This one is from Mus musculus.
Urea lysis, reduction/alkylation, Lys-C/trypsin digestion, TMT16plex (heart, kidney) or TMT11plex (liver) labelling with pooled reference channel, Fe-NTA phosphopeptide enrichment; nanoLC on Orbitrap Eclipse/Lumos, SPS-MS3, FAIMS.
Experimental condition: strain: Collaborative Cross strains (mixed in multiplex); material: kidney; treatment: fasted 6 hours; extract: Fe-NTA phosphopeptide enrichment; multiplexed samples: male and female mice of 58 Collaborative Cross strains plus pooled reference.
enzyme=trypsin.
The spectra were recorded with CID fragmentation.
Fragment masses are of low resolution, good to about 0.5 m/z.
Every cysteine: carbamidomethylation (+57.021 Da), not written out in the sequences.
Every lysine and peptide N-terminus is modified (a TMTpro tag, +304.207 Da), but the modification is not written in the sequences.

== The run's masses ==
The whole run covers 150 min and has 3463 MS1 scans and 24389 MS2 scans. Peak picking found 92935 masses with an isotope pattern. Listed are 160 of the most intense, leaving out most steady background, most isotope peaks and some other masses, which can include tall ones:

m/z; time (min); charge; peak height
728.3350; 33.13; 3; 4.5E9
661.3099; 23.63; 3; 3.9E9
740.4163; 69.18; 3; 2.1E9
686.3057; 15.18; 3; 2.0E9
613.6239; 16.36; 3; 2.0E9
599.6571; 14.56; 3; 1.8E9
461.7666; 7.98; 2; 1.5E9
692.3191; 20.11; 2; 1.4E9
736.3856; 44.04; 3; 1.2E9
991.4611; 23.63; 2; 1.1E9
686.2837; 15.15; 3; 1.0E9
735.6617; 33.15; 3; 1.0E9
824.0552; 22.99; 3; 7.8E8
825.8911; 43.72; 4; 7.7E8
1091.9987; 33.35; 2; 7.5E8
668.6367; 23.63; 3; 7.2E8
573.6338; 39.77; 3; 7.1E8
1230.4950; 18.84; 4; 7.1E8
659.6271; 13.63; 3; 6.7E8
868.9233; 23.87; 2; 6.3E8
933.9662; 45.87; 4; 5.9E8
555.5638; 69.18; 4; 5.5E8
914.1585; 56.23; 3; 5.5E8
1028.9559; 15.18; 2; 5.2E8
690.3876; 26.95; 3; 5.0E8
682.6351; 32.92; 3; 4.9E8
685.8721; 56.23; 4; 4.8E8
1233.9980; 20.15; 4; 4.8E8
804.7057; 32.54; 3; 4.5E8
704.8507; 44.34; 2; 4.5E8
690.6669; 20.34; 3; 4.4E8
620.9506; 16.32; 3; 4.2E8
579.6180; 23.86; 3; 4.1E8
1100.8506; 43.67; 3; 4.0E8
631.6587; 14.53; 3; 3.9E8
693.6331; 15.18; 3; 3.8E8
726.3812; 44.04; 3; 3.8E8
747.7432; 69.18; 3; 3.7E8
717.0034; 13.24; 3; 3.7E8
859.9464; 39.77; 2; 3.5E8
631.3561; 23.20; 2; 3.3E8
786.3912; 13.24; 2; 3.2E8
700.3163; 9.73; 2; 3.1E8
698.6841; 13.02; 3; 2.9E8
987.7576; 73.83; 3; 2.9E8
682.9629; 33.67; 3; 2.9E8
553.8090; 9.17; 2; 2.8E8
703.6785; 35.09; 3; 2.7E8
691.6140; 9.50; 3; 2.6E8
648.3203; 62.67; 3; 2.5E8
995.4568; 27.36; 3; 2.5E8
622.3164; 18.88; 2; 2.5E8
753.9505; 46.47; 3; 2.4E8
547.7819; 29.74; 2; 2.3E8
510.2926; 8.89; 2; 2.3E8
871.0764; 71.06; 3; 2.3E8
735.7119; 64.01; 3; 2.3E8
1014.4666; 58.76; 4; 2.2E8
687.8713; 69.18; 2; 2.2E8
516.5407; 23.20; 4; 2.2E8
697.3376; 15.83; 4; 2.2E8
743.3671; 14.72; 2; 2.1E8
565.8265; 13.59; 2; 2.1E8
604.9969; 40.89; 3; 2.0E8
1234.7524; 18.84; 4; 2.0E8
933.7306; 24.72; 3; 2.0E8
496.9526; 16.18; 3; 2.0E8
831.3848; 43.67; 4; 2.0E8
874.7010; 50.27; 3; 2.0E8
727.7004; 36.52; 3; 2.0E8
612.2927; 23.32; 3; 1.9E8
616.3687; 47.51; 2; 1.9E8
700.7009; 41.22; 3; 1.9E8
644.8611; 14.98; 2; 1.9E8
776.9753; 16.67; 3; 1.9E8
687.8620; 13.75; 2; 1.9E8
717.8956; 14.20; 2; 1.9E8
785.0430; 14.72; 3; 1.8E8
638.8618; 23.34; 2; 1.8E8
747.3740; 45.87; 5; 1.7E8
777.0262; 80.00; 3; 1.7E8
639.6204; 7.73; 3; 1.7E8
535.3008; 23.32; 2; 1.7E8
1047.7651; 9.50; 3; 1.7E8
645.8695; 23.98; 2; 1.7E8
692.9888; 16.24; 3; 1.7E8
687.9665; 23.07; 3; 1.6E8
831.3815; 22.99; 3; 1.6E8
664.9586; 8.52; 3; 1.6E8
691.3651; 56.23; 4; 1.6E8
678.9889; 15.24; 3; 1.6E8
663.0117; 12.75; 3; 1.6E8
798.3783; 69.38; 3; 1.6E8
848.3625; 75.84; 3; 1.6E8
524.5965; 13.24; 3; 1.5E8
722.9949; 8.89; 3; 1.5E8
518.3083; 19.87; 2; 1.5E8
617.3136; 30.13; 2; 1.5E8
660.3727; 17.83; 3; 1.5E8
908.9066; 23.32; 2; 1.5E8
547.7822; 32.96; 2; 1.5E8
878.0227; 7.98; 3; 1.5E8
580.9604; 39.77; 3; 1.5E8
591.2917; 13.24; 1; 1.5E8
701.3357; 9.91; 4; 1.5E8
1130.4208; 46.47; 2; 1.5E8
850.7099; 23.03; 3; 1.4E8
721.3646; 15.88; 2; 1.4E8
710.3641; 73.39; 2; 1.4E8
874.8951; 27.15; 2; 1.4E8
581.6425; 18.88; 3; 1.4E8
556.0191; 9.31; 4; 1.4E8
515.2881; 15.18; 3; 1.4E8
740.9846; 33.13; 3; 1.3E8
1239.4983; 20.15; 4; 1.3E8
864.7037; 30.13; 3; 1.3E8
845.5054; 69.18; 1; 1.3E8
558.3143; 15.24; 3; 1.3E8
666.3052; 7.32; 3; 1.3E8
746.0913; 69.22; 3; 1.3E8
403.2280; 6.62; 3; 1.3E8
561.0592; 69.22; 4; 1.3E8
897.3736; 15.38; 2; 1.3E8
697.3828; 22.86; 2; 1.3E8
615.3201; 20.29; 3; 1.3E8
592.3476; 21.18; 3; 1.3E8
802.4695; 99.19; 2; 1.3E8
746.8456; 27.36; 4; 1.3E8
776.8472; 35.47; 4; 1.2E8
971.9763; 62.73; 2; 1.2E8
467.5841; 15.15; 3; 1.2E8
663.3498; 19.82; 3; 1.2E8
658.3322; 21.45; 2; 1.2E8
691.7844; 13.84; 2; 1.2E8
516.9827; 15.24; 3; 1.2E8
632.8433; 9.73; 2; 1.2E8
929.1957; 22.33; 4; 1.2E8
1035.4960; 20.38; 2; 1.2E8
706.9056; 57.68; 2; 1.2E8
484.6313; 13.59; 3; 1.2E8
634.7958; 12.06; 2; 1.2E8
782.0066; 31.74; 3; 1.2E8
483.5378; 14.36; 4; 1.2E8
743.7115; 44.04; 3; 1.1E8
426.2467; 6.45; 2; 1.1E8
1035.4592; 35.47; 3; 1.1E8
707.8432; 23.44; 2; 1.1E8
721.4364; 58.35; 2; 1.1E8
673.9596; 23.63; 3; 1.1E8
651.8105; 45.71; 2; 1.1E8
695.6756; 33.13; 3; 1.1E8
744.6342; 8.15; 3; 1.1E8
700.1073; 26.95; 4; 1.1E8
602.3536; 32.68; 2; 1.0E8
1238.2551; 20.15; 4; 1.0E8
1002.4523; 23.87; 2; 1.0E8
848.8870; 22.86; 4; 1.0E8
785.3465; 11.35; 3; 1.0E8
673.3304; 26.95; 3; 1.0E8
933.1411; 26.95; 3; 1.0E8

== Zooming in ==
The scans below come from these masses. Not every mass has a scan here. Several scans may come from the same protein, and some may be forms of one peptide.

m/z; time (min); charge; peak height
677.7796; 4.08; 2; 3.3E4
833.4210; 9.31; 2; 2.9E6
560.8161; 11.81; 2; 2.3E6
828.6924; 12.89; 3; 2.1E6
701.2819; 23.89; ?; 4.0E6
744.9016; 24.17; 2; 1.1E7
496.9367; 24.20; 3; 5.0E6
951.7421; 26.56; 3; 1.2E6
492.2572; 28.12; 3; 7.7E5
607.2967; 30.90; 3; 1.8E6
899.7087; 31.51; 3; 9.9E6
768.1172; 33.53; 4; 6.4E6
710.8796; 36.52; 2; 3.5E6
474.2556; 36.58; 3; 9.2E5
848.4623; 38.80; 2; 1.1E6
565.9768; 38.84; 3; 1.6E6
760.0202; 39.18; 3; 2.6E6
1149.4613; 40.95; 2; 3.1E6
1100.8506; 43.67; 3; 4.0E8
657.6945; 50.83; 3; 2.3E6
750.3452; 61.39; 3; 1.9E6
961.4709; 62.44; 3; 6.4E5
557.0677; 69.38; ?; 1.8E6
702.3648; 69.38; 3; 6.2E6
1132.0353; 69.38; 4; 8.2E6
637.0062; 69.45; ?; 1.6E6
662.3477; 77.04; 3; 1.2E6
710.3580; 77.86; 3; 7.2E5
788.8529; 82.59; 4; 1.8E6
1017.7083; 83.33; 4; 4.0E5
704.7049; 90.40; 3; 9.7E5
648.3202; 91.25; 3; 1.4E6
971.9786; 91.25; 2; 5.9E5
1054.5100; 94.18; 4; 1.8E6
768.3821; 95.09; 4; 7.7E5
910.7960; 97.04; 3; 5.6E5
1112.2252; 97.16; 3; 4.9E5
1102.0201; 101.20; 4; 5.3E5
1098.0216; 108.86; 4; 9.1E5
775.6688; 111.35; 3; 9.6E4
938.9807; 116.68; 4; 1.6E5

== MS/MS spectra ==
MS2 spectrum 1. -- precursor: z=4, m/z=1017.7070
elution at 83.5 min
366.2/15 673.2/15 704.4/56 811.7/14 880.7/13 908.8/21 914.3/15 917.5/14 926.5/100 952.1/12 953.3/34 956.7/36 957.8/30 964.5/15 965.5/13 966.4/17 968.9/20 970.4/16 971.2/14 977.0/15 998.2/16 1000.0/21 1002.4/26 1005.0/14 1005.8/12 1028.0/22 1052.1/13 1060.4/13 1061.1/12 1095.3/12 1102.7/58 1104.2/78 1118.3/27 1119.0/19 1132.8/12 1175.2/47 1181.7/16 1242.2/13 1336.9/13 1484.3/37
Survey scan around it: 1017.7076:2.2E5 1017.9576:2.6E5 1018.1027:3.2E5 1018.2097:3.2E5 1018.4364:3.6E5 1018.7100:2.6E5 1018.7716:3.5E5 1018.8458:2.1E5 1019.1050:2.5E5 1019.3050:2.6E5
Interpretation: IALESVGQPEEQM[+15.9949]ESGNCSGGDDDWTHLSS[+79.9663]K
Estimated probability: 35%
Next best: IALESVGQPEEQM[+15.9949]ESGNCSGGDDDWTHLS[+79.9663]SK, 25%; IALESVGQPEEQM[+15.9949]ESGNCS[+79.9663]GGDDDWTHLSSK, 20%; IALESVGQPEEQM[+15.9949]ES[+79.9663]GNCSGGDDDWTHLSSK, 5%
Localization is not certain.
Source protein: Sequestosome-1 (Sqstm1, Q64337)
Labelled peaks under the best match:
y17 2+ 1104.2
b8 1102.7
b19-H2O 2+ 1175.2
b9-H2O 1181.7
b4 2+ 366.2
y21 3+ 914.3
b6 917.5
y16 2+ or b17 2+ 1060.4
y19 2+ 1242.2

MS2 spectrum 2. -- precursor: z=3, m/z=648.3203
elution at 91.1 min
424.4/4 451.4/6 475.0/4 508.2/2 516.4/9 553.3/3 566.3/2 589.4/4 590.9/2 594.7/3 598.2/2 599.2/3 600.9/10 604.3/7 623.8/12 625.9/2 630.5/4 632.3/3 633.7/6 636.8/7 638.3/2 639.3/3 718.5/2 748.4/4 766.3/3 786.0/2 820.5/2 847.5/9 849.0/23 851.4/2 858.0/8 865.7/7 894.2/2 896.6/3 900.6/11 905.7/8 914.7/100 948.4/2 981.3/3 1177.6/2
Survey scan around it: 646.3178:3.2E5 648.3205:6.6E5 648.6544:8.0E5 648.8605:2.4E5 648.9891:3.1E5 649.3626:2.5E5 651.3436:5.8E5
Interpretation: SIGWVTTQS[+79.9663]PESGIP
Estimated probability: 85%
Source protein: a variant or close relative of Glycerol kinase (Gk, Q64516)
Labelled peaks:
b14 2+ 914.7
b13-H2O 2+ 849.0
b9-H3PO4 2+ 623.8
b7-H2O 2+ 516.4
b5 847.5
b14-H2O 2+ 905.7
b13 2+ 858.0
b14-H3PO4 2+ 865.7
b4 748.4
y6 599.2
y7 766.3
b6 948.4
b8 1177.6
b11 2+ 786.0
y8 894.2

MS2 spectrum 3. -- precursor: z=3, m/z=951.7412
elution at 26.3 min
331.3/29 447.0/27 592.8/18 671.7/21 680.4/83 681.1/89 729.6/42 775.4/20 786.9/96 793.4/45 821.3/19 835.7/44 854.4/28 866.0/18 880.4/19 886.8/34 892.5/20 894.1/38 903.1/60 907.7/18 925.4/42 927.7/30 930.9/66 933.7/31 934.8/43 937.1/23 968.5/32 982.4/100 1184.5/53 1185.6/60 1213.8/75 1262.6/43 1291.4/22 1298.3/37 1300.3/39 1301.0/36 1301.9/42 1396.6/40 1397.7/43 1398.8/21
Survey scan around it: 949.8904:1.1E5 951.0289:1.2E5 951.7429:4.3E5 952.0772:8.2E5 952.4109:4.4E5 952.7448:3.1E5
Interpretation: SYHEAYEPDYGGGYS[+79.9663]PSYDRR
Estimated probability: 85%
Next best: SYHEAYEPDYGGGYSPS[+79.9663]YDRR, 5%
Localization is not certain.
Source protein: Tight junction protein 2 (Tjp2, Q9Z0U1)
Labelled peaks under the best match:
b15-H3PO4 2+ 982.4
y13 2+ 786.9
y12-H3PO4 2+ 680.4
b7 1184.5
y6 793.4
y14 2+ 835.7
b9 13C 1397.7
y12 2+ 729.6
b9 1396.6
b20 3+ 894.1
y2 331.3
b5 2+ 447.0
b20-H3PO4 2+ 1291.4
b5 892.5
y6-H2O 775.4
b4 821.3
b7 2+ 592.8
b13 2+ 866.0

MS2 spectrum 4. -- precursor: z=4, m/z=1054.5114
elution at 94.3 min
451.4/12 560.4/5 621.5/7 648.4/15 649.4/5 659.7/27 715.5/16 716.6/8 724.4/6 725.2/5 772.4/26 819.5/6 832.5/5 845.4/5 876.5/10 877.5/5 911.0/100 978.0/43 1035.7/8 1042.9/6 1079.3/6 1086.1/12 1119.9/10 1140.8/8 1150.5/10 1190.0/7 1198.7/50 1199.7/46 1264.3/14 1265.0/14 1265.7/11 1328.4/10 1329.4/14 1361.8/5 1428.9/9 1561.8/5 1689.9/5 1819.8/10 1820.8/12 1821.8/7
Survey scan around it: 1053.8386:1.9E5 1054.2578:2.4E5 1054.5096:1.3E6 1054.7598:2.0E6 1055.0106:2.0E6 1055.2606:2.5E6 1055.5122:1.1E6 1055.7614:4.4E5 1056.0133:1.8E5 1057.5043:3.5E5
Interpretation: EVDPSTGELQSLQMPES[+79.9663]EGPSSLDPSQEGPTGLK
Estimated probability: 40%
Next best: EVDPSTGELQSLQMPESEGPS[+79.9663]SLDPSQEGPTGLK, 20%; EVDPSTGELQSLQMPESEGPSS[+79.9663]LDPSQEGPTGLK, 20%
Localization is not certain.
Source protein: Sequestosome-1 (Sqstm1, Q64337)
Labelled peaks under the best match:
y20 2+ 1198.7
y10 2+ 659.7
b3 648.4
y21 2+ 1264.3
b14 13C 1820.8
y1 451.4
y22 2+ 1328.4
b14 1819.8
y6 876.5
y3 621.5
b11 2+ 724.4
y5 819.5
y6 13C 877.5
b3 13C 649.4
b29-H2O 2+ 1689.9
b8 2+ 560.4
b5 832.5

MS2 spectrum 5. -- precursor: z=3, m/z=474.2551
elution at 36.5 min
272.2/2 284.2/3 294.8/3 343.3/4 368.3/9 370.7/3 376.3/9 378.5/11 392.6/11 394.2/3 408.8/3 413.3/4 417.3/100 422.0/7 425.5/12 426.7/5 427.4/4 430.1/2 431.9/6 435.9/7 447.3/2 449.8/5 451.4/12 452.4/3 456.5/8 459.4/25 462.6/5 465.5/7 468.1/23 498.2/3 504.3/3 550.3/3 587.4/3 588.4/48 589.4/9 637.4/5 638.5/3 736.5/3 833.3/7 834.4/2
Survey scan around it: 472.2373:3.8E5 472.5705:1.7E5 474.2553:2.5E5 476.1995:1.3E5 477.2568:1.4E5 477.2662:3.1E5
Interpretation: AVLPAS[+79.9663]PEPR
Estimated probability: 99%
Source protein: Chromosome alignment-maintaining phosphoprotein 1 (Champ1, Q8K327)
Labelled peaks:
y7 2+ 417.3
b3 588.4
b5 2+ 378.5
b1 376.3
y7-H3PO4 2+ or y6 2+ 368.3
b3 13C 589.4
y7 833.3
b6-H3PO4 2+ 413.3
y4 498.2
y5-H3PO4 2+ 284.2
y2 272.2
y7 13C 834.4
a2 447.3

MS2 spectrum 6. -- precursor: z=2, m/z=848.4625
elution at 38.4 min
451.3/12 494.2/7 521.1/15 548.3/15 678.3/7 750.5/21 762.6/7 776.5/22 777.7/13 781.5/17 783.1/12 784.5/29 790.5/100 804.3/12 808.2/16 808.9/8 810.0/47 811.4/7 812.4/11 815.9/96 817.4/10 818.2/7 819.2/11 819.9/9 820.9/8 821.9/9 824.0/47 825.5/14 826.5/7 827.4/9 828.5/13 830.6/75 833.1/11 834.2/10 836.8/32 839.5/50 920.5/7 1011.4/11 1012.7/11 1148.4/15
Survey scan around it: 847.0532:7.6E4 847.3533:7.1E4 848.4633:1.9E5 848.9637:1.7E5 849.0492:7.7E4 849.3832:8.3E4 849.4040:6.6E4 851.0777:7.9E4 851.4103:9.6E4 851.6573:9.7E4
Interpretation: EGWVEQDPK
Estimated probability: 30%
Source protein: Glycerol kinase (Gk, Q64516) (or a close relative), if the peptide is right
Labelled peaks:
parent-H2O 2+ 839.5
b4 776.5
b7 1148.4
y2 548.3
y1 451.3
y5 920.5

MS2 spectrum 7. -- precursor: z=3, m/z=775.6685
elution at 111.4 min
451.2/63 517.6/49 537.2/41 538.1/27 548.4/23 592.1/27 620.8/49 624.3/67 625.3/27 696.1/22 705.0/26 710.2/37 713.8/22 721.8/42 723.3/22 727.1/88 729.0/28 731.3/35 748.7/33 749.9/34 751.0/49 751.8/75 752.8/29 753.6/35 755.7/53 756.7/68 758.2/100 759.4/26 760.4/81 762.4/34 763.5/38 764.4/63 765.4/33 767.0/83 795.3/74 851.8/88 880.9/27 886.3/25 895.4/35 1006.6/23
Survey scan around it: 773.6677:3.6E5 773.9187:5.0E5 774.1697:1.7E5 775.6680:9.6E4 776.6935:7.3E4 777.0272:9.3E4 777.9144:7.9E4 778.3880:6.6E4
Interpretation: MS[+79.9663]YLTAMGADYLSCDSR
Estimated probability: 20%
Next best: MSYLTAMGADY[+79.9663]LSCDSR, 15%; MSY[+79.9663]LTAMGADYLSCDSR, 10%; MSYLT[+79.9663]AMGADYLSCDSR, 10%
Localization is not certain.
Source protein: Tight junction protein 2 (Tjp2, Q9Z0U1), if the peptide is right
Labelled peaks under the best match:
b12 2+ 851.8
b11 2+ 795.3
y5 624.3
y4 537.2
b13 2+ 895.4
y5 13C 625.3
b10 2+ 713.8

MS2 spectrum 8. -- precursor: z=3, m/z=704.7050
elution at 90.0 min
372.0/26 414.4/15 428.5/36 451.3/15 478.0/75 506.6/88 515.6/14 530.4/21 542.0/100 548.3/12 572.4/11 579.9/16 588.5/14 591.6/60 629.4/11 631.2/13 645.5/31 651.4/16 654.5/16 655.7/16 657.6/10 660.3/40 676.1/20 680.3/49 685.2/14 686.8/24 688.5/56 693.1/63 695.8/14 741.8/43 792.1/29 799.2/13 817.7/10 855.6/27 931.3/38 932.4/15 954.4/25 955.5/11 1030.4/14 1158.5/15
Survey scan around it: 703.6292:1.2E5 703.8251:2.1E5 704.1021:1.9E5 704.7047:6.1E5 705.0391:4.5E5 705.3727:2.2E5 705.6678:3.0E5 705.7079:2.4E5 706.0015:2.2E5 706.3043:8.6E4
Interpretation: AVLGPLVGAVDQGTSS[+79.9663]TR
Estimated probability: 45%
Next best: AVLGPLVGAVDQGTS[+79.9663]STR, 25%; AVLGPLVGAVDQGTSST[+79.9663]R, 25%
Localization is not certain.
Source protein: Glycerol kinase (Gk, Q64516)
Labelled peaks under the best match:
b9 2+ 542.0
b7 2+ 478.0
b10 2+ 591.6
y6 688.5
b13 2+ 741.8
y8 931.3
b6 2+ 428.5
b4 645.5
b14 2+ 792.1
b6 855.6
y11 2+ 579.9
y8 13C 932.4
y11 1158.5
y9 1030.4
y9 2+ 515.6
b3 588.5
y7-NH3 799.2
y5 631.2
y12 2+ 629.4

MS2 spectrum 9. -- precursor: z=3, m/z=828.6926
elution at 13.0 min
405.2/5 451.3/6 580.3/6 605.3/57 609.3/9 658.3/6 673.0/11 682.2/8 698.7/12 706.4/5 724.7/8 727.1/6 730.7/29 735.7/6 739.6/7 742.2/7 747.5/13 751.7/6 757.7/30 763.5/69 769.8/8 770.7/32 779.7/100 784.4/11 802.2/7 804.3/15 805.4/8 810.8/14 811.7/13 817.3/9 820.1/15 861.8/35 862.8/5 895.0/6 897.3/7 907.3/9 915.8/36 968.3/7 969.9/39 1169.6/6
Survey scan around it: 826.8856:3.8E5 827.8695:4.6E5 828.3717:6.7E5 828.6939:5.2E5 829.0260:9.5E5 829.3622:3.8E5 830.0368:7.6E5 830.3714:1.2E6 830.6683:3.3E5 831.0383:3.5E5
Interpretation: QQYSDQDYHS[+79.9663]S[+79.9663]TEK
Estimated probability: 40%
Next best: QQYSDQDYHS[+79.9663]ST[+79.9663]EK, 30%; QQYSDQDYHSS[+79.9663]T[+79.9663]EK, 10%; QQYSDQDY[+79.9663]HSS[+79.9663]TEK, 5%
Localization is not certain.
Source protein: Tight junction protein 2 (Tjp2, Q9Z0U1)
Labelled peaks under the best match:
y9 2+ 779.7
y9-H3PO4 2+ 730.7
y7-H3PO4 2+ or y12-H3PO4 3+ 609.3
b10-H3PO4 2+ 769.8
b13-H3PO4 2+ 968.3
y1 451.3
b7 1169.6
y2 580.3
b3-H2O 706.4
a1 405.2

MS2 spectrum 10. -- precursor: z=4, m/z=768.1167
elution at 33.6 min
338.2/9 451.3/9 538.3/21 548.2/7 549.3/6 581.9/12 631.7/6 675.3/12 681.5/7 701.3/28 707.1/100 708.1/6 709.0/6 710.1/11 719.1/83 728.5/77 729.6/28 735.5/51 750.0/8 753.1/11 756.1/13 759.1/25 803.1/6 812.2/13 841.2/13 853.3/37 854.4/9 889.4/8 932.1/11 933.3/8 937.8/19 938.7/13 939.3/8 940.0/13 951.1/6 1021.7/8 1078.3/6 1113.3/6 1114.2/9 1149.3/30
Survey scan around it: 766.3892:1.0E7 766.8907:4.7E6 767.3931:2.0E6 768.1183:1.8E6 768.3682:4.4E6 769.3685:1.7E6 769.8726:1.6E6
Interpretation: GS[+79.9663]YGSDPEEEEYRQQLAAHSK
Estimated probability: 55%
Next best: GSYGS[+79.9663]DPEEEEYRQQLAAHSK, 30%
Localization is not certain.
Source protein: Tight junction protein 2 (Tjp2, Q9Z0U1)
Labelled peaks under the best match:
y15 3+ 707.1
y4-H2O 728.5
b6-H3PO4 853.3
b18-H3PO4 2+ 1149.3
y4-H2O 13C 729.6
y2 538.3
b19-H3PO4 3+ 812.2
b20-H3PO4 3+ 841.2
y3 675.3
y1 451.3
b6-H3PO4 13C 854.4
y3 2+ 338.2
b15-H3PO4 2+ 1021.7
b6 951.1
b16-H3PO4 2+ 1078.3
b17-H3PO4 2+ 1113.3
y13 3+ 631.7

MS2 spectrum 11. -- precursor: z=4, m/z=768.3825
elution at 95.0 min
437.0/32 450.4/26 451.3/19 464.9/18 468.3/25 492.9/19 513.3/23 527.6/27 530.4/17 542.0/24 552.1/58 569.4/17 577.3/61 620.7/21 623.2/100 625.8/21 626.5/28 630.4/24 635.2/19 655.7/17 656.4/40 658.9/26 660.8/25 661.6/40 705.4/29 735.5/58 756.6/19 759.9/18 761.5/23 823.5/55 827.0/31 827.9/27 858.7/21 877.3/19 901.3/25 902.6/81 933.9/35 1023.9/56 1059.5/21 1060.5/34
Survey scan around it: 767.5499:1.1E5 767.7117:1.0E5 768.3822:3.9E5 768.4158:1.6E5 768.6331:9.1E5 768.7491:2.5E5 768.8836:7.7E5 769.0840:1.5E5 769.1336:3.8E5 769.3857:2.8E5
Interpretation: YPS[+79.9663]PPVGSVSAPNLPTAEENLEYVR
Estimated probability: 55%
Source protein: Crk-like protein (Crkl, P47941), if the peptide is right
Labelled peaks:
y19 2+ 1023.9
y3 437.0
b14-H3PO4 2+ 827.0
b1 468.3
y15 2+ 858.7

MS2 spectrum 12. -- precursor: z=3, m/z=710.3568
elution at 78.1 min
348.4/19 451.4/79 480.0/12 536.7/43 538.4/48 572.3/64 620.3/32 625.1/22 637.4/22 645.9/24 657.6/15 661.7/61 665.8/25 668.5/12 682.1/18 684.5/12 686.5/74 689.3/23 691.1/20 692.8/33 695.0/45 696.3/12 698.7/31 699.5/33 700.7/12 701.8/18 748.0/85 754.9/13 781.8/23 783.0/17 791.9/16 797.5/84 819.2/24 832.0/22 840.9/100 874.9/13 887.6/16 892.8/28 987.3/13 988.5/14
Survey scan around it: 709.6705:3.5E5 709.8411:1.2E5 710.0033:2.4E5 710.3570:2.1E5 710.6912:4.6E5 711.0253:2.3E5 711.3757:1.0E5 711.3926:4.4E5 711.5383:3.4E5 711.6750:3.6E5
Interpretation: VTNEPILAFSQGS[+79.9663]PER
Estimated probability: 60%
Source protein: Delta-1-pyrroline-5-carboxylate dehydrogenase, mitochondrial (Aldh4a1, Q8CHT0), if the peptide is right
Labelled peaks:
b8 2+ 572.3
b10 2+ 689.3
b12 2+ 781.8
y5 625.1
y8 987.3

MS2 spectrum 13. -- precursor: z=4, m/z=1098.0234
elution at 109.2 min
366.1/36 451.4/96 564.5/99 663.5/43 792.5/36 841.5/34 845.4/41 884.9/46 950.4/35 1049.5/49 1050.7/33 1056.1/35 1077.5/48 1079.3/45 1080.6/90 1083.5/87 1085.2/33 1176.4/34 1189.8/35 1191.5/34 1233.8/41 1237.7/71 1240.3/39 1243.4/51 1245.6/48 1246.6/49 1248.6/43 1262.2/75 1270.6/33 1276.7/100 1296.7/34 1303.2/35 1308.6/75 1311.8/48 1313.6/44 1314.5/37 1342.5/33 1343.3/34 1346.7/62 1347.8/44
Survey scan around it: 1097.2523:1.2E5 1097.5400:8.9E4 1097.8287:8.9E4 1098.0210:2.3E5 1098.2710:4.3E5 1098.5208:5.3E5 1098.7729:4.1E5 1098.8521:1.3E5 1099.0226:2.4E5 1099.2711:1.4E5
Interpretation: YGSLNS[+79.9663]LESTSSSGIGSYSTQMSGTDNPEQFEVLK
Estimated probability: 15%
Next best: YGS[+79.9663]LNSLESTSSSGIGSYSTQMSGTDNPEQFEVLK, 15%; YGSLNSLESTS[+79.9663]SSGIGSYSTQMSGTDNPEQFEVLK, 10%; YGSLNSLES[+79.9663]TSSSGIGSYSTQMSGTDNPEQFEVLK, 10%
Localization is not certain.
Source protein: Brefeldin A-inhibited guanine nucleotide-exchange protein 1 (Arfgef1, G3X9K3), if the peptide is right
Labelled peaks under the best match:
y2 564.5
y1 451.4
y22 2+ 1346.7
b22 2+ 1311.8
b8 1248.6
y3 663.5
y4 792.5
y18 2+ 1189.8

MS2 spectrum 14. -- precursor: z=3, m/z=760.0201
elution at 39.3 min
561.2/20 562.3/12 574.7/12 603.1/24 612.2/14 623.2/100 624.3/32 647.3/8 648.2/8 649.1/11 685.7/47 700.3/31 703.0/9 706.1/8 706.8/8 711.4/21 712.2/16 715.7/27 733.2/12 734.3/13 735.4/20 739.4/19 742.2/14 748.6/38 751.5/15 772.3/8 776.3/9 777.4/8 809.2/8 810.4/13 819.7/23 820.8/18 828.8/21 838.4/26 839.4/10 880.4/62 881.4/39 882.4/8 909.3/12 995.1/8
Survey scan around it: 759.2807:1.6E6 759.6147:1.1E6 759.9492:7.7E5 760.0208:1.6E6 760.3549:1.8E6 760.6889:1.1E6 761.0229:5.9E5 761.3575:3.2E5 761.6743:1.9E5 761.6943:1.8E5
Interpretation: LSGSCAPSTGFASQPSS[+79.9663]PR
Estimated probability: 75%
Next best: LSGSCAPSTGFASQPS[+79.9663]SPR, 20%
Localization is not certain.
Source protein: DNA helicase B (Helb, Q6NVF4)
Labelled peaks under the best match:
y5 623.2
b6 880.4
b11 2+ 685.7
b6 13C 881.4
y5 13C 624.3
y13 2+ 700.3
y7 838.4
y14 2+ 735.4
y6-NH3 734.3
y8 909.3
y7 13C 839.4
b17-H2O 2+ 995.1
b5 809.2

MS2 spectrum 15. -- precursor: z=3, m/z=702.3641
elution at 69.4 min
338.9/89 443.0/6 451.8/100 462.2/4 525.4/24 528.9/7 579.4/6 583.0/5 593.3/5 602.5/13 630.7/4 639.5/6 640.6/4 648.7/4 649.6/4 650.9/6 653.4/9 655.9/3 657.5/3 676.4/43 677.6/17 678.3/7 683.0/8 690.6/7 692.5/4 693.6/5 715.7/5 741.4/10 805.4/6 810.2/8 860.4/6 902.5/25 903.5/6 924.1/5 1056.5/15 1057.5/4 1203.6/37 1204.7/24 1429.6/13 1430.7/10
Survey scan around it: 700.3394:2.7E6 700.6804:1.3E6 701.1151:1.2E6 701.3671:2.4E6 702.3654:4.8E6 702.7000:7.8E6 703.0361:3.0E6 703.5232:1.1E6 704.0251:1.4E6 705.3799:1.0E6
Interpretation: TS[+79.9663]PASLDFPEPQK
Estimated probability: 95%
Source protein: Chromosome alignment-maintaining phosphoprotein 1 (Champ1, Q8K327)
Labelled peaks:
y5 2+ 451.8
y3 2+ 338.9
y3 676.4
b8 1203.6
y5 902.5
y6 2+ 525.4
b8 13C 1204.7
b7 1056.5
b8 2+ 602.5
b10 1429.6
b10 13C 1430.7
b4 741.4
b5-H2O 810.2
y9 2+ 683.0
b7 2+ 528.9
y5 13C 903.5
y4 805.4
b9 2+ 650.9
y2 579.4
y8 2+ 639.5
y7 2+ 583.0
b8-H2O 2+ 593.3
b6-H2O 2+ 462.2
b7 13C 1057.5

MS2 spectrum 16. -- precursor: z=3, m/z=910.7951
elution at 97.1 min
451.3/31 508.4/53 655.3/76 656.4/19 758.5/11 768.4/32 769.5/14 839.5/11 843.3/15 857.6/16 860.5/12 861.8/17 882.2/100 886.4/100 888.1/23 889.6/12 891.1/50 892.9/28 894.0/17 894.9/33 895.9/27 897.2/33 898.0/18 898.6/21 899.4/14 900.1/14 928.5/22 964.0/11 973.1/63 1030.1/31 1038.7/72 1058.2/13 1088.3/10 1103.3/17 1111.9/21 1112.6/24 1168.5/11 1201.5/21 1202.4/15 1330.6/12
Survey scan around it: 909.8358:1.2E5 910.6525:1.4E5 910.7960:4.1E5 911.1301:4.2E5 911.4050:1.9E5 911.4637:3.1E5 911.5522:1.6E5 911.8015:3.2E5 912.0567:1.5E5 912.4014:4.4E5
Interpretation: ATLS[+79.9663]DSEIETNSATSAIFGK
Estimated probability: 45%
Next best: ATLSDS[+79.9663]EIETNSATSAIFGK, 25%; AT[+79.9663]LSDSEIETNSATSAIFGK, 20%
Localization is not certain.
Source protein: MAP kinase-activating death domain protein (Madd, Q80U28)
Labelled peaks under the best match:
y14 2+ 886.4
y3 655.3
b17 2+ 1038.7
b16-H2O 2+ 973.1
y2 508.4
y4 768.4
y1 451.3
b8 1201.5
b18 2+ 1111.9
y3 13C 656.4
b13-H2O 2+ 843.3
b8 13C 1202.4
y4 13C 769.5
b9 1330.6
y5 839.5
b7 1088.3

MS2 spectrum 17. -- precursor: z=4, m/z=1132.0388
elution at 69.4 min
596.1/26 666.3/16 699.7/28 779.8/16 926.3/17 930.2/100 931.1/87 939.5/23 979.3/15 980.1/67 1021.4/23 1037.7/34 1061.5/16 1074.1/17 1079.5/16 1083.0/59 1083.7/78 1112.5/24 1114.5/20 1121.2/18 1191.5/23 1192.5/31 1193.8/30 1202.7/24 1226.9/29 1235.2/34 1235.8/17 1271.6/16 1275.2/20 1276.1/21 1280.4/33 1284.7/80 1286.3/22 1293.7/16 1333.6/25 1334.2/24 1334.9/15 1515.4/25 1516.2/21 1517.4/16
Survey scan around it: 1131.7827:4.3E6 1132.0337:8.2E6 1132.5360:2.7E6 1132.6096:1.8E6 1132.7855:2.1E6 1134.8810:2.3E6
Interpretation: ELSSGQDVAHS[+79.9663]PQESALCGLDVPGGEAAADGGHCLSQK via the M+2 peak
Estimated probability: 60%
Next best: ELSSGQDVAHSPQES[+79.9663]ALCGLDVPGGEAAADGGHCLSQK via the M+2 peak, 15%; ELSSGQDVAHS[+79.9663]PQ[+0.9840]ESALCGLDVPGGEAAADGGHCLSQK via the M+1 peak, 5%
Source protein: RNA N(6)-adenosine-methyltransferase METTL16 (Mettl16, Q9CQG2), if the peptide is right
Labelled peaks under the best match:
y16 2+ 930.2
b11-H3PO4 2+ 699.7
b22 2+ 1333.6
y5 939.5
b7 1021.4
b9 1191.5
y3 666.3
y17 2+ 979.3

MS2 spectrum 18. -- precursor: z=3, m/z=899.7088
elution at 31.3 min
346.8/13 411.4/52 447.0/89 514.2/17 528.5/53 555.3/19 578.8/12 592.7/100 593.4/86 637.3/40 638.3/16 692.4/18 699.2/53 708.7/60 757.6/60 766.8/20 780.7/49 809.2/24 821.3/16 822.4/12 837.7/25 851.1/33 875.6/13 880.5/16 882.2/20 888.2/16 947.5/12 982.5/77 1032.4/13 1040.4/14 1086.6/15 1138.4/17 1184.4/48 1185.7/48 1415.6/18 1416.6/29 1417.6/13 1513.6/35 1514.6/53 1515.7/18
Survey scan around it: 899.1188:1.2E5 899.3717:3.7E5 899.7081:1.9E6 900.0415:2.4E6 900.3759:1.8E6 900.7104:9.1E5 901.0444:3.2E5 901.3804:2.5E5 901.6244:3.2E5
Relative to scan 3, the neutral mass is about 156.10 Da lighter. Shared peaks include scan 3's b4, b5 2+, b7 and b7 2+. Shifted by that mass, divided by the ion's charge: scan 3's y6 to 637.3 (y5 here), y13 2+ to 708.7 (y12 2+ here), y14 2+ to 757.6 (y13 2+ here).
Interpretation: SYHEAYEPDYGGGYS[+79.9663]PSYDR
Estimated probability: 98%
Source protein: Tight junction protein 2 (Tjp2, Q9Z0U1)
Labelled peaks:
b7 2+ 592.7
b5 2+ 447.0
y13 2+ 757.6
y12 2+ 708.7
b9 2+ 699.2
b6 2+ 528.5
b4 2+ 411.4
b10 2+ 780.7
b7 1184.4
y5 637.3
y13 1513.6
y12 1416.6
b12 2+ 837.7
b11 2+ 809.2
b2 555.3
b3 692.4
y13-H3PO4 1415.6
y10 1138.4
b4 821.3
y5 13C 638.3
y10-H3PO4 1040.4
b3 2+ 346.8
y12 13C 1417.6
b14 2+ 947.5

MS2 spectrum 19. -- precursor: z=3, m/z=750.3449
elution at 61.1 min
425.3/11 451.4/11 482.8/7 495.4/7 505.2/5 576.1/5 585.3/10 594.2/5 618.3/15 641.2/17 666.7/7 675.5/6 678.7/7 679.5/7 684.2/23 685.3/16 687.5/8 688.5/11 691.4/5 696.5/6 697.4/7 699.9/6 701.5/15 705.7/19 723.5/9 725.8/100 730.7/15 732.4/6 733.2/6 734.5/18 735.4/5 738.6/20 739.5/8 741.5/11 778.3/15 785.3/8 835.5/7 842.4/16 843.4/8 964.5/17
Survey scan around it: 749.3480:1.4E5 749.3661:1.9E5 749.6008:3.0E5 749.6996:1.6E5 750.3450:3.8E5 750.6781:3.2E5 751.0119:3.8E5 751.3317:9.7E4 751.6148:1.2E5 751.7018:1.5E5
Interpretation: LSLCGEES[+79.9663]FGTGSDHIR
Estimated probability: 98%
Source protein: Phosphoglucomutase-1 (Pgm1, Q9D0F9)
Labelled peaks:
y6 684.2
b11-H3PO4 2+ 734.5
b6 964.5
y8 842.4
b3 618.3
b4 778.3
y3 425.3
y13-H3PO4 2+ 687.5
y7 785.3
y8 13C 843.4
y9 2+ 495.4
b5 835.5
y11-H3PO4 2+ 594.2
b2 505.2

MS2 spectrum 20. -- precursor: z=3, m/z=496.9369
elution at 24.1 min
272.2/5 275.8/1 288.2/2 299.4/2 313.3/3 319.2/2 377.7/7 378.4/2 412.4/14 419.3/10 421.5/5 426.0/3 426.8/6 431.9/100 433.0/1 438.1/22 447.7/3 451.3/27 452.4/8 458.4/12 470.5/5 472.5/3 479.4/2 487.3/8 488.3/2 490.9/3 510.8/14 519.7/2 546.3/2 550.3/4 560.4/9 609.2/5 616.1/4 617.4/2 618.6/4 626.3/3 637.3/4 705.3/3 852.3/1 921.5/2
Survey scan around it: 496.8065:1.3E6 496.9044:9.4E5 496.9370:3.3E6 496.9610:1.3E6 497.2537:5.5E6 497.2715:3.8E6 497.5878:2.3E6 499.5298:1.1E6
Interpretation: GPS[+79.9663]PESVK
Estimated probability: 98%
Source protein: Chromosome alignment-maintaining phosphoprotein 1 (Champ1, Q8K327)
Labelled peaks:
y5 2+ 431.9
y1 451.3
b7-H2O 2+ 510.8
y1 13C 452.4
b5-H3PO4 2+ 377.7
b5 2+ 426.8
b6-H3PO4 2+ 421.5
y2 550.3
y3 637.3
b4-H3PO4 2+ 313.3
b3 626.3
b4-H2O 705.3
b7 2+ 519.7
y3 2+ 319.2
b5 852.3

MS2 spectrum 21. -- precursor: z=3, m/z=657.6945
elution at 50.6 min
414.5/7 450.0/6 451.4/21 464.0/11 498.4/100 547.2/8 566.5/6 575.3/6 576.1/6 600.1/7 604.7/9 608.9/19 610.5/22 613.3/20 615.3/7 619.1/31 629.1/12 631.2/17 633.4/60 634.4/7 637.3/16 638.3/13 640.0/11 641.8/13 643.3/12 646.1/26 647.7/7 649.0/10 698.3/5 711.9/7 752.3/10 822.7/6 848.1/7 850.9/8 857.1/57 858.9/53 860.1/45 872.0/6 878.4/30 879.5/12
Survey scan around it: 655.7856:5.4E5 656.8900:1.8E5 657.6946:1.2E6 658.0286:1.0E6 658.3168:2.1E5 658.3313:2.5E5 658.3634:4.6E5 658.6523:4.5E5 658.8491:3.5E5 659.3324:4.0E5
Interpretation: RPTPAVS[+79.9663]PGSWK
Estimated probability: 98%
Source protein: Chromosome alignment-maintaining phosphoprotein 1 (Champ1, Q8K327)
Labelled peaks:
b7-H3PO4 2+ 498.4
b10-H3PO4 2+ or y2-H2O 619.1
y5 878.4
y1 451.4
y2 637.3
y5 13C 879.5
b6 2+ 464.0
b7 2+ or b8-H3PO4 2+ 547.2
b11-H3PO4 2+ 711.9
b9-H2O 2+ 615.3
y9-H2O 2+ 647.7
b5 2+ 414.5
b9-H3PO4 2+ 575.3
y10-H2O 2+ 698.3

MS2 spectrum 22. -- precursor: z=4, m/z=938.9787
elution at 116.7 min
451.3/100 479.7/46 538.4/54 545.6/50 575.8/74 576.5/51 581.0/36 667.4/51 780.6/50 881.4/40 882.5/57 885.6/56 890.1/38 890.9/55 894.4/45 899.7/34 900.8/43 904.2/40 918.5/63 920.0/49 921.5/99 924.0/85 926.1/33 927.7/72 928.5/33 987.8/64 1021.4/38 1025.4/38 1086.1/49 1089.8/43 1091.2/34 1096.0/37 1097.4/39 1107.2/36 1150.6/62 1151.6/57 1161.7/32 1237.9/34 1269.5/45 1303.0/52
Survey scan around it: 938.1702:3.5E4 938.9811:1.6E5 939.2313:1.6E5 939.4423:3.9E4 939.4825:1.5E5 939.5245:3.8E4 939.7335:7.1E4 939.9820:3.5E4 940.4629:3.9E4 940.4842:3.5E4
Interpretation: SSPSLSILAGGQCNESVGYYVEPCIIESK
Estimated probability: 90%
Source protein: Delta-1-pyrroline-5-carboxylate dehydrogenase, mitochondrial (Aldh4a1, Q8CHT0)
Labelled peaks:
y1 or a2 451.3
y7 1150.6
y2 538.4
y3 667.4
b3 576.5
y4 780.6
b8 1089.8
b18 2+ 1025.4
y16 2+ 1096.0
b21 2+ 1237.9

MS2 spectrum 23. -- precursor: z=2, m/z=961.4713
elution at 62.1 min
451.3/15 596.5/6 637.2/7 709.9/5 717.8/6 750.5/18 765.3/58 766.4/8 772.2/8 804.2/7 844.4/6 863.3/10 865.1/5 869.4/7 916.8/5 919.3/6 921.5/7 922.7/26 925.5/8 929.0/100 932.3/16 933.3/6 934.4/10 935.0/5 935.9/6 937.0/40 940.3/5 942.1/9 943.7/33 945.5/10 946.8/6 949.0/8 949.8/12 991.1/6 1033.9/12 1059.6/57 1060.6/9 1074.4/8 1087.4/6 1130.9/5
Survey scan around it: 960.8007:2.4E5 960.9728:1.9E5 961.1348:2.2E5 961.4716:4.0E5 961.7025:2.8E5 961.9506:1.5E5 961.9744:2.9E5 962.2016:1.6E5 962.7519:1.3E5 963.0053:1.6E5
Interpretation: SSCGS[+79.9663]PPDLWK
Estimated probability: 65%
Next best: S[+79.9663]SCGSPPDLWK, 20%; SS[+79.9663]CGSPPDLWK, 15%
Localization is not certain.
Source protein: Chromosome alignment-maintaining phosphoprotein 1 (Champ1, Q8K327)
Labelled peaks under the best match:
b5-H3PO4 765.3
y6 1059.6
y3 750.5
y1 or a2 451.3
b5 863.3
y5-NH3 945.5
y6 13C 1060.6
b8-H3PO4 1074.4
b5-H3PO4 13C 766.4

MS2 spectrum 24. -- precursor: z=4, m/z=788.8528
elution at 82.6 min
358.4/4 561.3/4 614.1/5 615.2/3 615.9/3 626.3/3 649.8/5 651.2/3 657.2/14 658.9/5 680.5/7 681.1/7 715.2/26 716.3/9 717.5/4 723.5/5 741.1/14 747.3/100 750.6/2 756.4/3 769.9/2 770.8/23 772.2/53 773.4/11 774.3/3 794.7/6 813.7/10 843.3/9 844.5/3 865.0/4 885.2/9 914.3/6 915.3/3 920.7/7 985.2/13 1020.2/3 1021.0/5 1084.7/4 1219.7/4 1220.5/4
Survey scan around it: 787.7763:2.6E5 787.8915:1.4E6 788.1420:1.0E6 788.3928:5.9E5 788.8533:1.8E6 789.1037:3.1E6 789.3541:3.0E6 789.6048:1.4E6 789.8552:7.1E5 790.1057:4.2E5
Interpretation: RFSFCFS[+79.9663]PEPEAEAQAAAGPGPCER
Estimated probability: 65%
Next best: RFS[+79.9663]FCFSPEPEAEAQAAAGPGPCER, 25%
Localization is not certain.
Source protein: Sequestosome-1 (Sqstm1, Q64337)
Labelled peaks under the best match:
y7 772.2
y6 715.2
y13 2+ 657.2
b13 2+ or y10 985.2
y7 13C 773.4
y6 13C 716.3
y8 843.3
b11 2+ 885.2
y9 914.3
y9 13C 915.3
y8 13C 844.5

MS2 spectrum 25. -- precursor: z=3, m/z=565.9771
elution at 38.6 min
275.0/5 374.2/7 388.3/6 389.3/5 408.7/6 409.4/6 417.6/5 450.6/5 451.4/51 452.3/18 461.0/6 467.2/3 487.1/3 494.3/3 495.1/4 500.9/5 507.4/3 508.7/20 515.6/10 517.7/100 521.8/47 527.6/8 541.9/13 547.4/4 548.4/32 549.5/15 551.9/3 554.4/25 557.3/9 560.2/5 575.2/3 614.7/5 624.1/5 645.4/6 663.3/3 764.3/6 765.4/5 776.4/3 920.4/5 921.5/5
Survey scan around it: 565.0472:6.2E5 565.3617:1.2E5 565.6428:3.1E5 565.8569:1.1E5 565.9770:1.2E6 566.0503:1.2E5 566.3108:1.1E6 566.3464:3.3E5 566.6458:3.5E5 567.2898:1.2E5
Interpretation: EGWVEQDPK
Estimated probability: 35%
Source protein: Glycerol kinase (Gk, Q64516) (or a close relative), if the peptide is right
Labelled peaks:
b6 2+ 517.7
y1 451.4
y2 548.4
b6-H2O 2+ or b6-NH3 2+ 508.7
y1 13C 452.3
y2 13C 549.5
y3-H2O 645.4
y5 2+ 461.0
y5 920.4
b4 776.4
y3 663.3

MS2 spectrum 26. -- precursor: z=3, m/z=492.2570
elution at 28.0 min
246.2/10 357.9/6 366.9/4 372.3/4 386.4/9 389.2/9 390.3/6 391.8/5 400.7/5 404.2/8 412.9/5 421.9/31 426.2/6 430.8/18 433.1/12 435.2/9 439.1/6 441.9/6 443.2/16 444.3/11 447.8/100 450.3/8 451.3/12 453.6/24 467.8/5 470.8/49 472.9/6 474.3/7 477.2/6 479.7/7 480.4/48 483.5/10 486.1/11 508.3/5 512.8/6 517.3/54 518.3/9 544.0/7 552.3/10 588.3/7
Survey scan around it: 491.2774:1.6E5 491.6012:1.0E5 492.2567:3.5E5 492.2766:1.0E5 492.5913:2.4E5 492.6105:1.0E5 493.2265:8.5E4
Interpretation: LS[+79.9663]GTGSAGATIR
Estimated probability: 50%
Next best: LSGT[+79.9663]GSAGATIR, 25%; LSGTGS[+79.9663]AGATIR, 25%
Localization is not certain.
Source protein: Phosphoglucomutase-1 (Pgm1, Q9D0F9)
Labelled peaks under the best match:
y5 517.3
b7-H2O 2+ 470.8
b7-H3PO4 2+ 430.8
y4-NH3 443.2
y5 13C 518.3
y3 389.2
b6-H2O 2+ 435.2
y6 588.3
y8 2+ 366.9

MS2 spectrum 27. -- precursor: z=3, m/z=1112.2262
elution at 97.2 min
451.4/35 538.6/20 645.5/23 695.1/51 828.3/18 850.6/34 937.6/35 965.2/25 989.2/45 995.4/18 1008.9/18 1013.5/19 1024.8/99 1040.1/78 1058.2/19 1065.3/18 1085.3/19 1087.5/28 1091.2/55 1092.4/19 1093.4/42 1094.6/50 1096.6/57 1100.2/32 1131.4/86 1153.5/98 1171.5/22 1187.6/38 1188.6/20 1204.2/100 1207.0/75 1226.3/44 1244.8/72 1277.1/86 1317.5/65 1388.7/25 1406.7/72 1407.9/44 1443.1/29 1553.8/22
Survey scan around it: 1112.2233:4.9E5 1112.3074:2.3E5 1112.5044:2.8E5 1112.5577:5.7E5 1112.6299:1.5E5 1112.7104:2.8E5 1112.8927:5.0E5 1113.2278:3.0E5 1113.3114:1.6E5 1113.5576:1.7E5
Interpretation: NASTDNSVITVFTGTGDYYSSGNDLK
Estimated probability: 90%
Source protein: Enoyl-CoA delta isomerase 3, peroxisomal (Eci3, Q78JN3)
Labelled peaks:
y7 1024.8
b11 1406.7
b11 13C 1407.9
b8 1093.4
y8 1187.6
y6 937.6
y1 451.4
y5 850.6
b25 2+ 1443.1
y15 2+ 965.2
b11-H2O 1388.7
y19 2+ 1171.5
b12 1553.8
y8 13C 1188.6
b13 2+ 828.3
y17 2+ 1065.3

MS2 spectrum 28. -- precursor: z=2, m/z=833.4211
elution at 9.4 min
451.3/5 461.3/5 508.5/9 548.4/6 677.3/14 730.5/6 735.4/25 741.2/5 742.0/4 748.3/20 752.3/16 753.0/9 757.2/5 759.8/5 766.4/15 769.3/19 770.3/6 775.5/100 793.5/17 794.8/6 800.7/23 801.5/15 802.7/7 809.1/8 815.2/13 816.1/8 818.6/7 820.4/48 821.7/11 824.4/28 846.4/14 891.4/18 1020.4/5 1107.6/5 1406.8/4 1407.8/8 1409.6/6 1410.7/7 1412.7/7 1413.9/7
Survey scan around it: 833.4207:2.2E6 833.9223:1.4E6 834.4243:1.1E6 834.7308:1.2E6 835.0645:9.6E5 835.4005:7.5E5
Interpretation: SS[+79.9663]SEAPSQGK
Estimated probability: 50%
Next best: S[+79.9663]SSEAPSQGK, 40%; SSS[+79.9663]EAPSQGK, 5%
Localization is not certain.
Source protein: Enoyl-CoA delta isomerase 3, peroxisomal (Eci3, Q78JN3) (or a close relative)
Labelled peaks under the best match:
b4 775.5
y5 820.4
parent-H2O 2+ 824.4
b5-H3PO4 748.3
y6 891.4
b4-H3PO4 677.3
b5 846.4
y2 508.5
b3-H3PO4 548.4
b2-H3PO4 461.3
y8 1107.6
y1 451.3
y7 1020.4
b4-H2O 757.2

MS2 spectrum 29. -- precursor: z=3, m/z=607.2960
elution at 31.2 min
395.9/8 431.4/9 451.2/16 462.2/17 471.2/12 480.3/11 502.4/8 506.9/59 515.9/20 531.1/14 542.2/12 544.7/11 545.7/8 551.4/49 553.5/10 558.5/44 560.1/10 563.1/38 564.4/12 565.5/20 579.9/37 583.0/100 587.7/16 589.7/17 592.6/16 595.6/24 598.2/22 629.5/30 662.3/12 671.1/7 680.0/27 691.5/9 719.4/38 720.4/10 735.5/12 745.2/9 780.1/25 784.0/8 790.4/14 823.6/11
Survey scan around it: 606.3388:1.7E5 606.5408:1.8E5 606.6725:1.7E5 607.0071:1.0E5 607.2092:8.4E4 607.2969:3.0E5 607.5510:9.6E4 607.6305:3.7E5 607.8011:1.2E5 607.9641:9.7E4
Interpretation: S[+79.9663]TGDITAAGVTEASR
Estimated probability: 45%
Next best: ST[+79.9663]GDITAAGVTEASR, 40%; STGDIT[+79.9663]AAGVTEASR, 10%
Localization is not certain.
Source protein: Tight junction protein 2 (Tjp2, Q9Z0U1)
Labelled peaks under the best match:
b7-H2O 2+ 506.9
b8 2+ 551.4
y5 563.1
y7 719.4
b9 2+ 579.9
b10 2+ 629.5
b11 2+ 680.0
b13 2+ 780.1
b7 2+ 515.9
y4 462.2
y8 790.4
b9-H3PO4 2+ 531.1
y6 662.3
b14 2+ 823.6
y7 13C 720.4
b4 745.2
y9 2+ 431.4
y8 2+ 395.9
b8-H3PO4 2+ 502.4

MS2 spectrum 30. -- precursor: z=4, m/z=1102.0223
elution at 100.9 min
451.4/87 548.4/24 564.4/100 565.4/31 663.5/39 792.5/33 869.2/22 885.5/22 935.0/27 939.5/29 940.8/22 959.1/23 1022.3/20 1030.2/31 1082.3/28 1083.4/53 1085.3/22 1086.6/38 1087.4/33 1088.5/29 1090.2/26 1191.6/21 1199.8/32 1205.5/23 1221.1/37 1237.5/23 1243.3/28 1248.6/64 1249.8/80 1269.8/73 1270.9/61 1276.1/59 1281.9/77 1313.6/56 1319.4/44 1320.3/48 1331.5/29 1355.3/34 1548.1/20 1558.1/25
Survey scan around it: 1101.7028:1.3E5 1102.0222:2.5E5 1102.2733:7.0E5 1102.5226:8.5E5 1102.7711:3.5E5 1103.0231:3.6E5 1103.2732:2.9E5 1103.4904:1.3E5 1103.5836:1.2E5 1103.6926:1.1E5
Interpretation: YGSLNS[+79.9663]LESTSSSGIGSYSTQM[+15.9949]SGTDNPEQFEVLK
Estimated probability: 15%
Next best: YGS[+79.9663]LNSLESTSSSGIGSYSTQM[+15.9949]SGTDNPEQFEVLK, 15%; YGSLNSLESTS[+79.9663]SSGIGSYSTQM[+15.9949]SGTDNPEQFEVLK, 10%; YGSLNSLES[+79.9663]TSSSGIGSYSTQM[+15.9949]SGTDNPEQFEVLK, 10%
Localization is not certain.
Source protein: Brefeldin A-inhibited guanine nucleotide-exchange protein 1 (Arfgef1, G3X9K3), if the peptide is right
Labelled peaks under the best match:
y2 564.4
y1 451.4
y20 2+ 1269.8
b8 1248.6
b22 2+ 1319.4
y3 663.5
y4 792.5
y2 13C 565.4
y5 939.5
b19-H3PO4 2+ 1082.3
b15-H3PO4 2+ 885.5
y15 2+ 1022.3
b27-H2O 2+ or b27-NH3 2+ 1548.1

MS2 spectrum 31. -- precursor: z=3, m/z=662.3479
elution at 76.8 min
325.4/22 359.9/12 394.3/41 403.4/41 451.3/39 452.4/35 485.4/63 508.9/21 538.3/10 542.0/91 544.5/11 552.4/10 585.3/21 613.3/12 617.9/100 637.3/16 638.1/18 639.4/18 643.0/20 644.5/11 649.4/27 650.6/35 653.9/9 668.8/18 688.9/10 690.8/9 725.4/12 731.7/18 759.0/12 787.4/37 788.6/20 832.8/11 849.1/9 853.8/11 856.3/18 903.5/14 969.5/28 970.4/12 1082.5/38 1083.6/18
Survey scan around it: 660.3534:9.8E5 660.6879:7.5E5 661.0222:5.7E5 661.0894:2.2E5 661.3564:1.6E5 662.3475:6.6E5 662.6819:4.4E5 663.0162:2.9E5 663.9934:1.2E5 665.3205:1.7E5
Interpretation: AAMYDIISS[+79.9663]PTK
Estimated probability: 98%
Source protein: Nipped-B-like protein (Nipbl, Q6KCD5)
Labelled peaks:
b7 2+ 542.0
b6 2+ 485.4
y5-H3PO4 2+ 403.4
y1 451.3
b7 1082.5
b6 969.5
y3 649.4
y3 2+ 325.4
y6 2+ 508.9
b8 2+ 585.3
b9 2+ 668.8
b7 13C 1083.6
b5 856.3
y5 903.5
y4-H3PO4 2+ 359.9
b6 13C 970.4
b11-H2O 2+ 759.0
y2 552.4

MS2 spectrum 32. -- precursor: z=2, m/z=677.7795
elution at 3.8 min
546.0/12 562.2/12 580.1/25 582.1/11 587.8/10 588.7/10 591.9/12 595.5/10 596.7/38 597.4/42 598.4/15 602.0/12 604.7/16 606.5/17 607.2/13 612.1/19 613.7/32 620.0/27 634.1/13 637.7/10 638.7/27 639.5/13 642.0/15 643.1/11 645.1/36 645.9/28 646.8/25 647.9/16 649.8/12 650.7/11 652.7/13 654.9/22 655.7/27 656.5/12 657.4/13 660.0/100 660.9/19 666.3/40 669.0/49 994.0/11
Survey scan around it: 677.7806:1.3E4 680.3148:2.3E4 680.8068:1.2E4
Interpretation: no reliable match

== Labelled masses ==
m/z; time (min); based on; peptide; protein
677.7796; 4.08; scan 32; unassigned; -
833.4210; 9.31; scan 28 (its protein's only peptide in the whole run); SS[+79.9663]SEAPSQGK (site uncertain); Eci3 (or a close relative) (rests on one peptide)
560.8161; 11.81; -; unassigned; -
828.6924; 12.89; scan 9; QQYSDQDYHS[+79.9663]S[+79.9663]TEK (site uncertain); Tjp2
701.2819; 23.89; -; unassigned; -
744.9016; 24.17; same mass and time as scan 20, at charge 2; GPS[+79.9663]PESVK; Champ1
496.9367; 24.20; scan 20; GPS[+79.9663]PESVK; Champ1
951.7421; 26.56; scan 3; SYHEAYEPDYGGGYS[+79.9663]PSYDRR (site uncertain); Tjp2
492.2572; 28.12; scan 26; LS[+79.9663]GTGSAGATIR (site uncertain); Pgm1
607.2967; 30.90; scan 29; S[+79.9663]TGDITAAGVTEASR (site uncertain); Tjp2
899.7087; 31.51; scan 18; SYHEAYEPDYGGGYS[+79.9663]PSYDR; Tjp2
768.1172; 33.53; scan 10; GS[+79.9663]YGSDPEEEEYRQQLAAHSK (site uncertain); Tjp2
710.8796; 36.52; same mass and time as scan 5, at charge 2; AVLPAS[+79.9663]PEPR; Champ1
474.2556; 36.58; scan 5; AVLPAS[+79.9663]PEPR; Champ1
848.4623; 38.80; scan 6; EGWVEQDPK (only a guess); Gk (or a close relative), if the peptide is right
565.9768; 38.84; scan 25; EGWVEQDPK (only a guess); Gk (or a close relative), if the peptide is right
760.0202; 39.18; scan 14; LSGSCAPSTGFASQPSS[+79.9663]PR (site uncertain); Helb
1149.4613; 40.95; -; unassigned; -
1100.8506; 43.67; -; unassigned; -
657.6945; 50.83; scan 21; RPTPAVS[+79.9663]PGSWK; Champ1
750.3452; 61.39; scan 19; LSLCGEES[+79.9663]FGTGSDHIR; Pgm1
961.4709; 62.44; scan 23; SSCGS[+79.9663]PPDLWK (site uncertain); Champ1
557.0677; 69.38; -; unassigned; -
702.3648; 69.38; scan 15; TS[+79.9663]PASLDFPEPQK; Champ1
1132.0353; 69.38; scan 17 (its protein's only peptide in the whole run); ELSSGQDVAHS[+79.9663]PQESALCGLDVPGGEAAADGGHCLSQK via the M+2 peak (uncertain); Mettl16, if the peptide is right (rests on one peptide)
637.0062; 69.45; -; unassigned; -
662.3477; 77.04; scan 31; AAMYDIISS[+79.9663]PTK; Nipbl
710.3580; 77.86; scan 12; VTNEPILAFSQGS[+79.9663]PER (uncertain); Aldh4a1, if the peptide is right
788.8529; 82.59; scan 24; RFSFCFS[+79.9663]PEPEAEAQAAAGPGPCER (site uncertain); Sqstm1
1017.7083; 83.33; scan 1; IALESVGQPEEQM[+15.9949]ESGNCSGGDDDWTHLSS[+79.9663]K (site uncertain); Sqstm1
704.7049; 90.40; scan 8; AVLGPLVGAVDQGTSS[+79.9663]TR (site uncertain); Gk
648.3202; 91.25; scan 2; SIGWVTTQS[+79.9663]PESGIP; a variant or close relative of Gk
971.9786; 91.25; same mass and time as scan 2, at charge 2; SIGWVTTQS[+79.9663]PESGIP; a variant or close relative of Gk
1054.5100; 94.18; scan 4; EVDPSTGELQSLQMPES[+79.9663]EGPSSLDPSQEGPTGLK (site uncertain); Sqstm1
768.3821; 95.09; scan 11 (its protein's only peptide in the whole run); YPS[+79.9663]PPVGSVSAPNLPTAEENLEYVR (uncertain); Crkl, if the peptide is right (rests on one peptide)
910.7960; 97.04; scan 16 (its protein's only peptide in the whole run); ATLS[+79.9663]DSEIETNSATSAIFGK (site uncertain); Madd (rests on one peptide)
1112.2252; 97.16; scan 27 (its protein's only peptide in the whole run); NASTDNSVITVFTGTGDYYSSGNDLK; Eci3 (rests on one peptide)
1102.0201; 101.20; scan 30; YGSLNS[+79.9663]LESTSSSGIGSYSTQM[+15.9949]SGTDNPEQFEVLK (only a guess); Arfgef1, if the peptide is right
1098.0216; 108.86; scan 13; YGSLNS[+79.9663]LESTSSSGIGSYSTQMSGTDNPEQFEVLK (only a guess); Arfgef1, if the peptide is right
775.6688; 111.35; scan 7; MS[+79.9663]YLTAMGADYLSCDSR (only a guess); Tjp2, if the peptide is right
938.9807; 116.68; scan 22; SSPSLSILAGGQCNESVGYYVEPCIIESK; Aldh4a1

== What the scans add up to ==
- Scans 1, 4 and 24: 3 peptides of Sequestosome-1 (Sqstm1, Q64337). These scans cover residues 22-46 and 316-380 of its 442 residues.
- Scans 2 and 8: 2 peptides of Glycerol kinase (Gk, Q64516) or of its close relatives. Scans 6 and 25 may belong here too.
- Scans 3, 9, 10, 18 and 29: 5 peptides of Tight junction protein 2 (Tjp2, Q9Z0U1). These scans cover residues 225-245, 401-414, 441-455 and 1132-1152 of its 1167 residues. Scan 7 may belong here too.
- Scans 5, 15, 20, 21 and 23: 5 peptides of Chromosome alignment-maintaining phosphoprotein 1 (Champ1, Q8K327). These scans cover residues 202-209, 292-303, 447-470 and 527-536 of its 802 residues.
- Scans 19 and 26: 2 peptides of Phosphoglucomutase-1 (Pgm1, Q9D0F9). These scans cover residues 371-387 and 504-515 of its 562 residues.
- Scans 27 and 28: 2 peptides of Enoyl-CoA delta isomerase 3, peroxisomal (Eci3, Q78JN3). These scans cover residues 42-51 and 100-125 of its 317 residues. 1 of the peptides could also come from a close relative.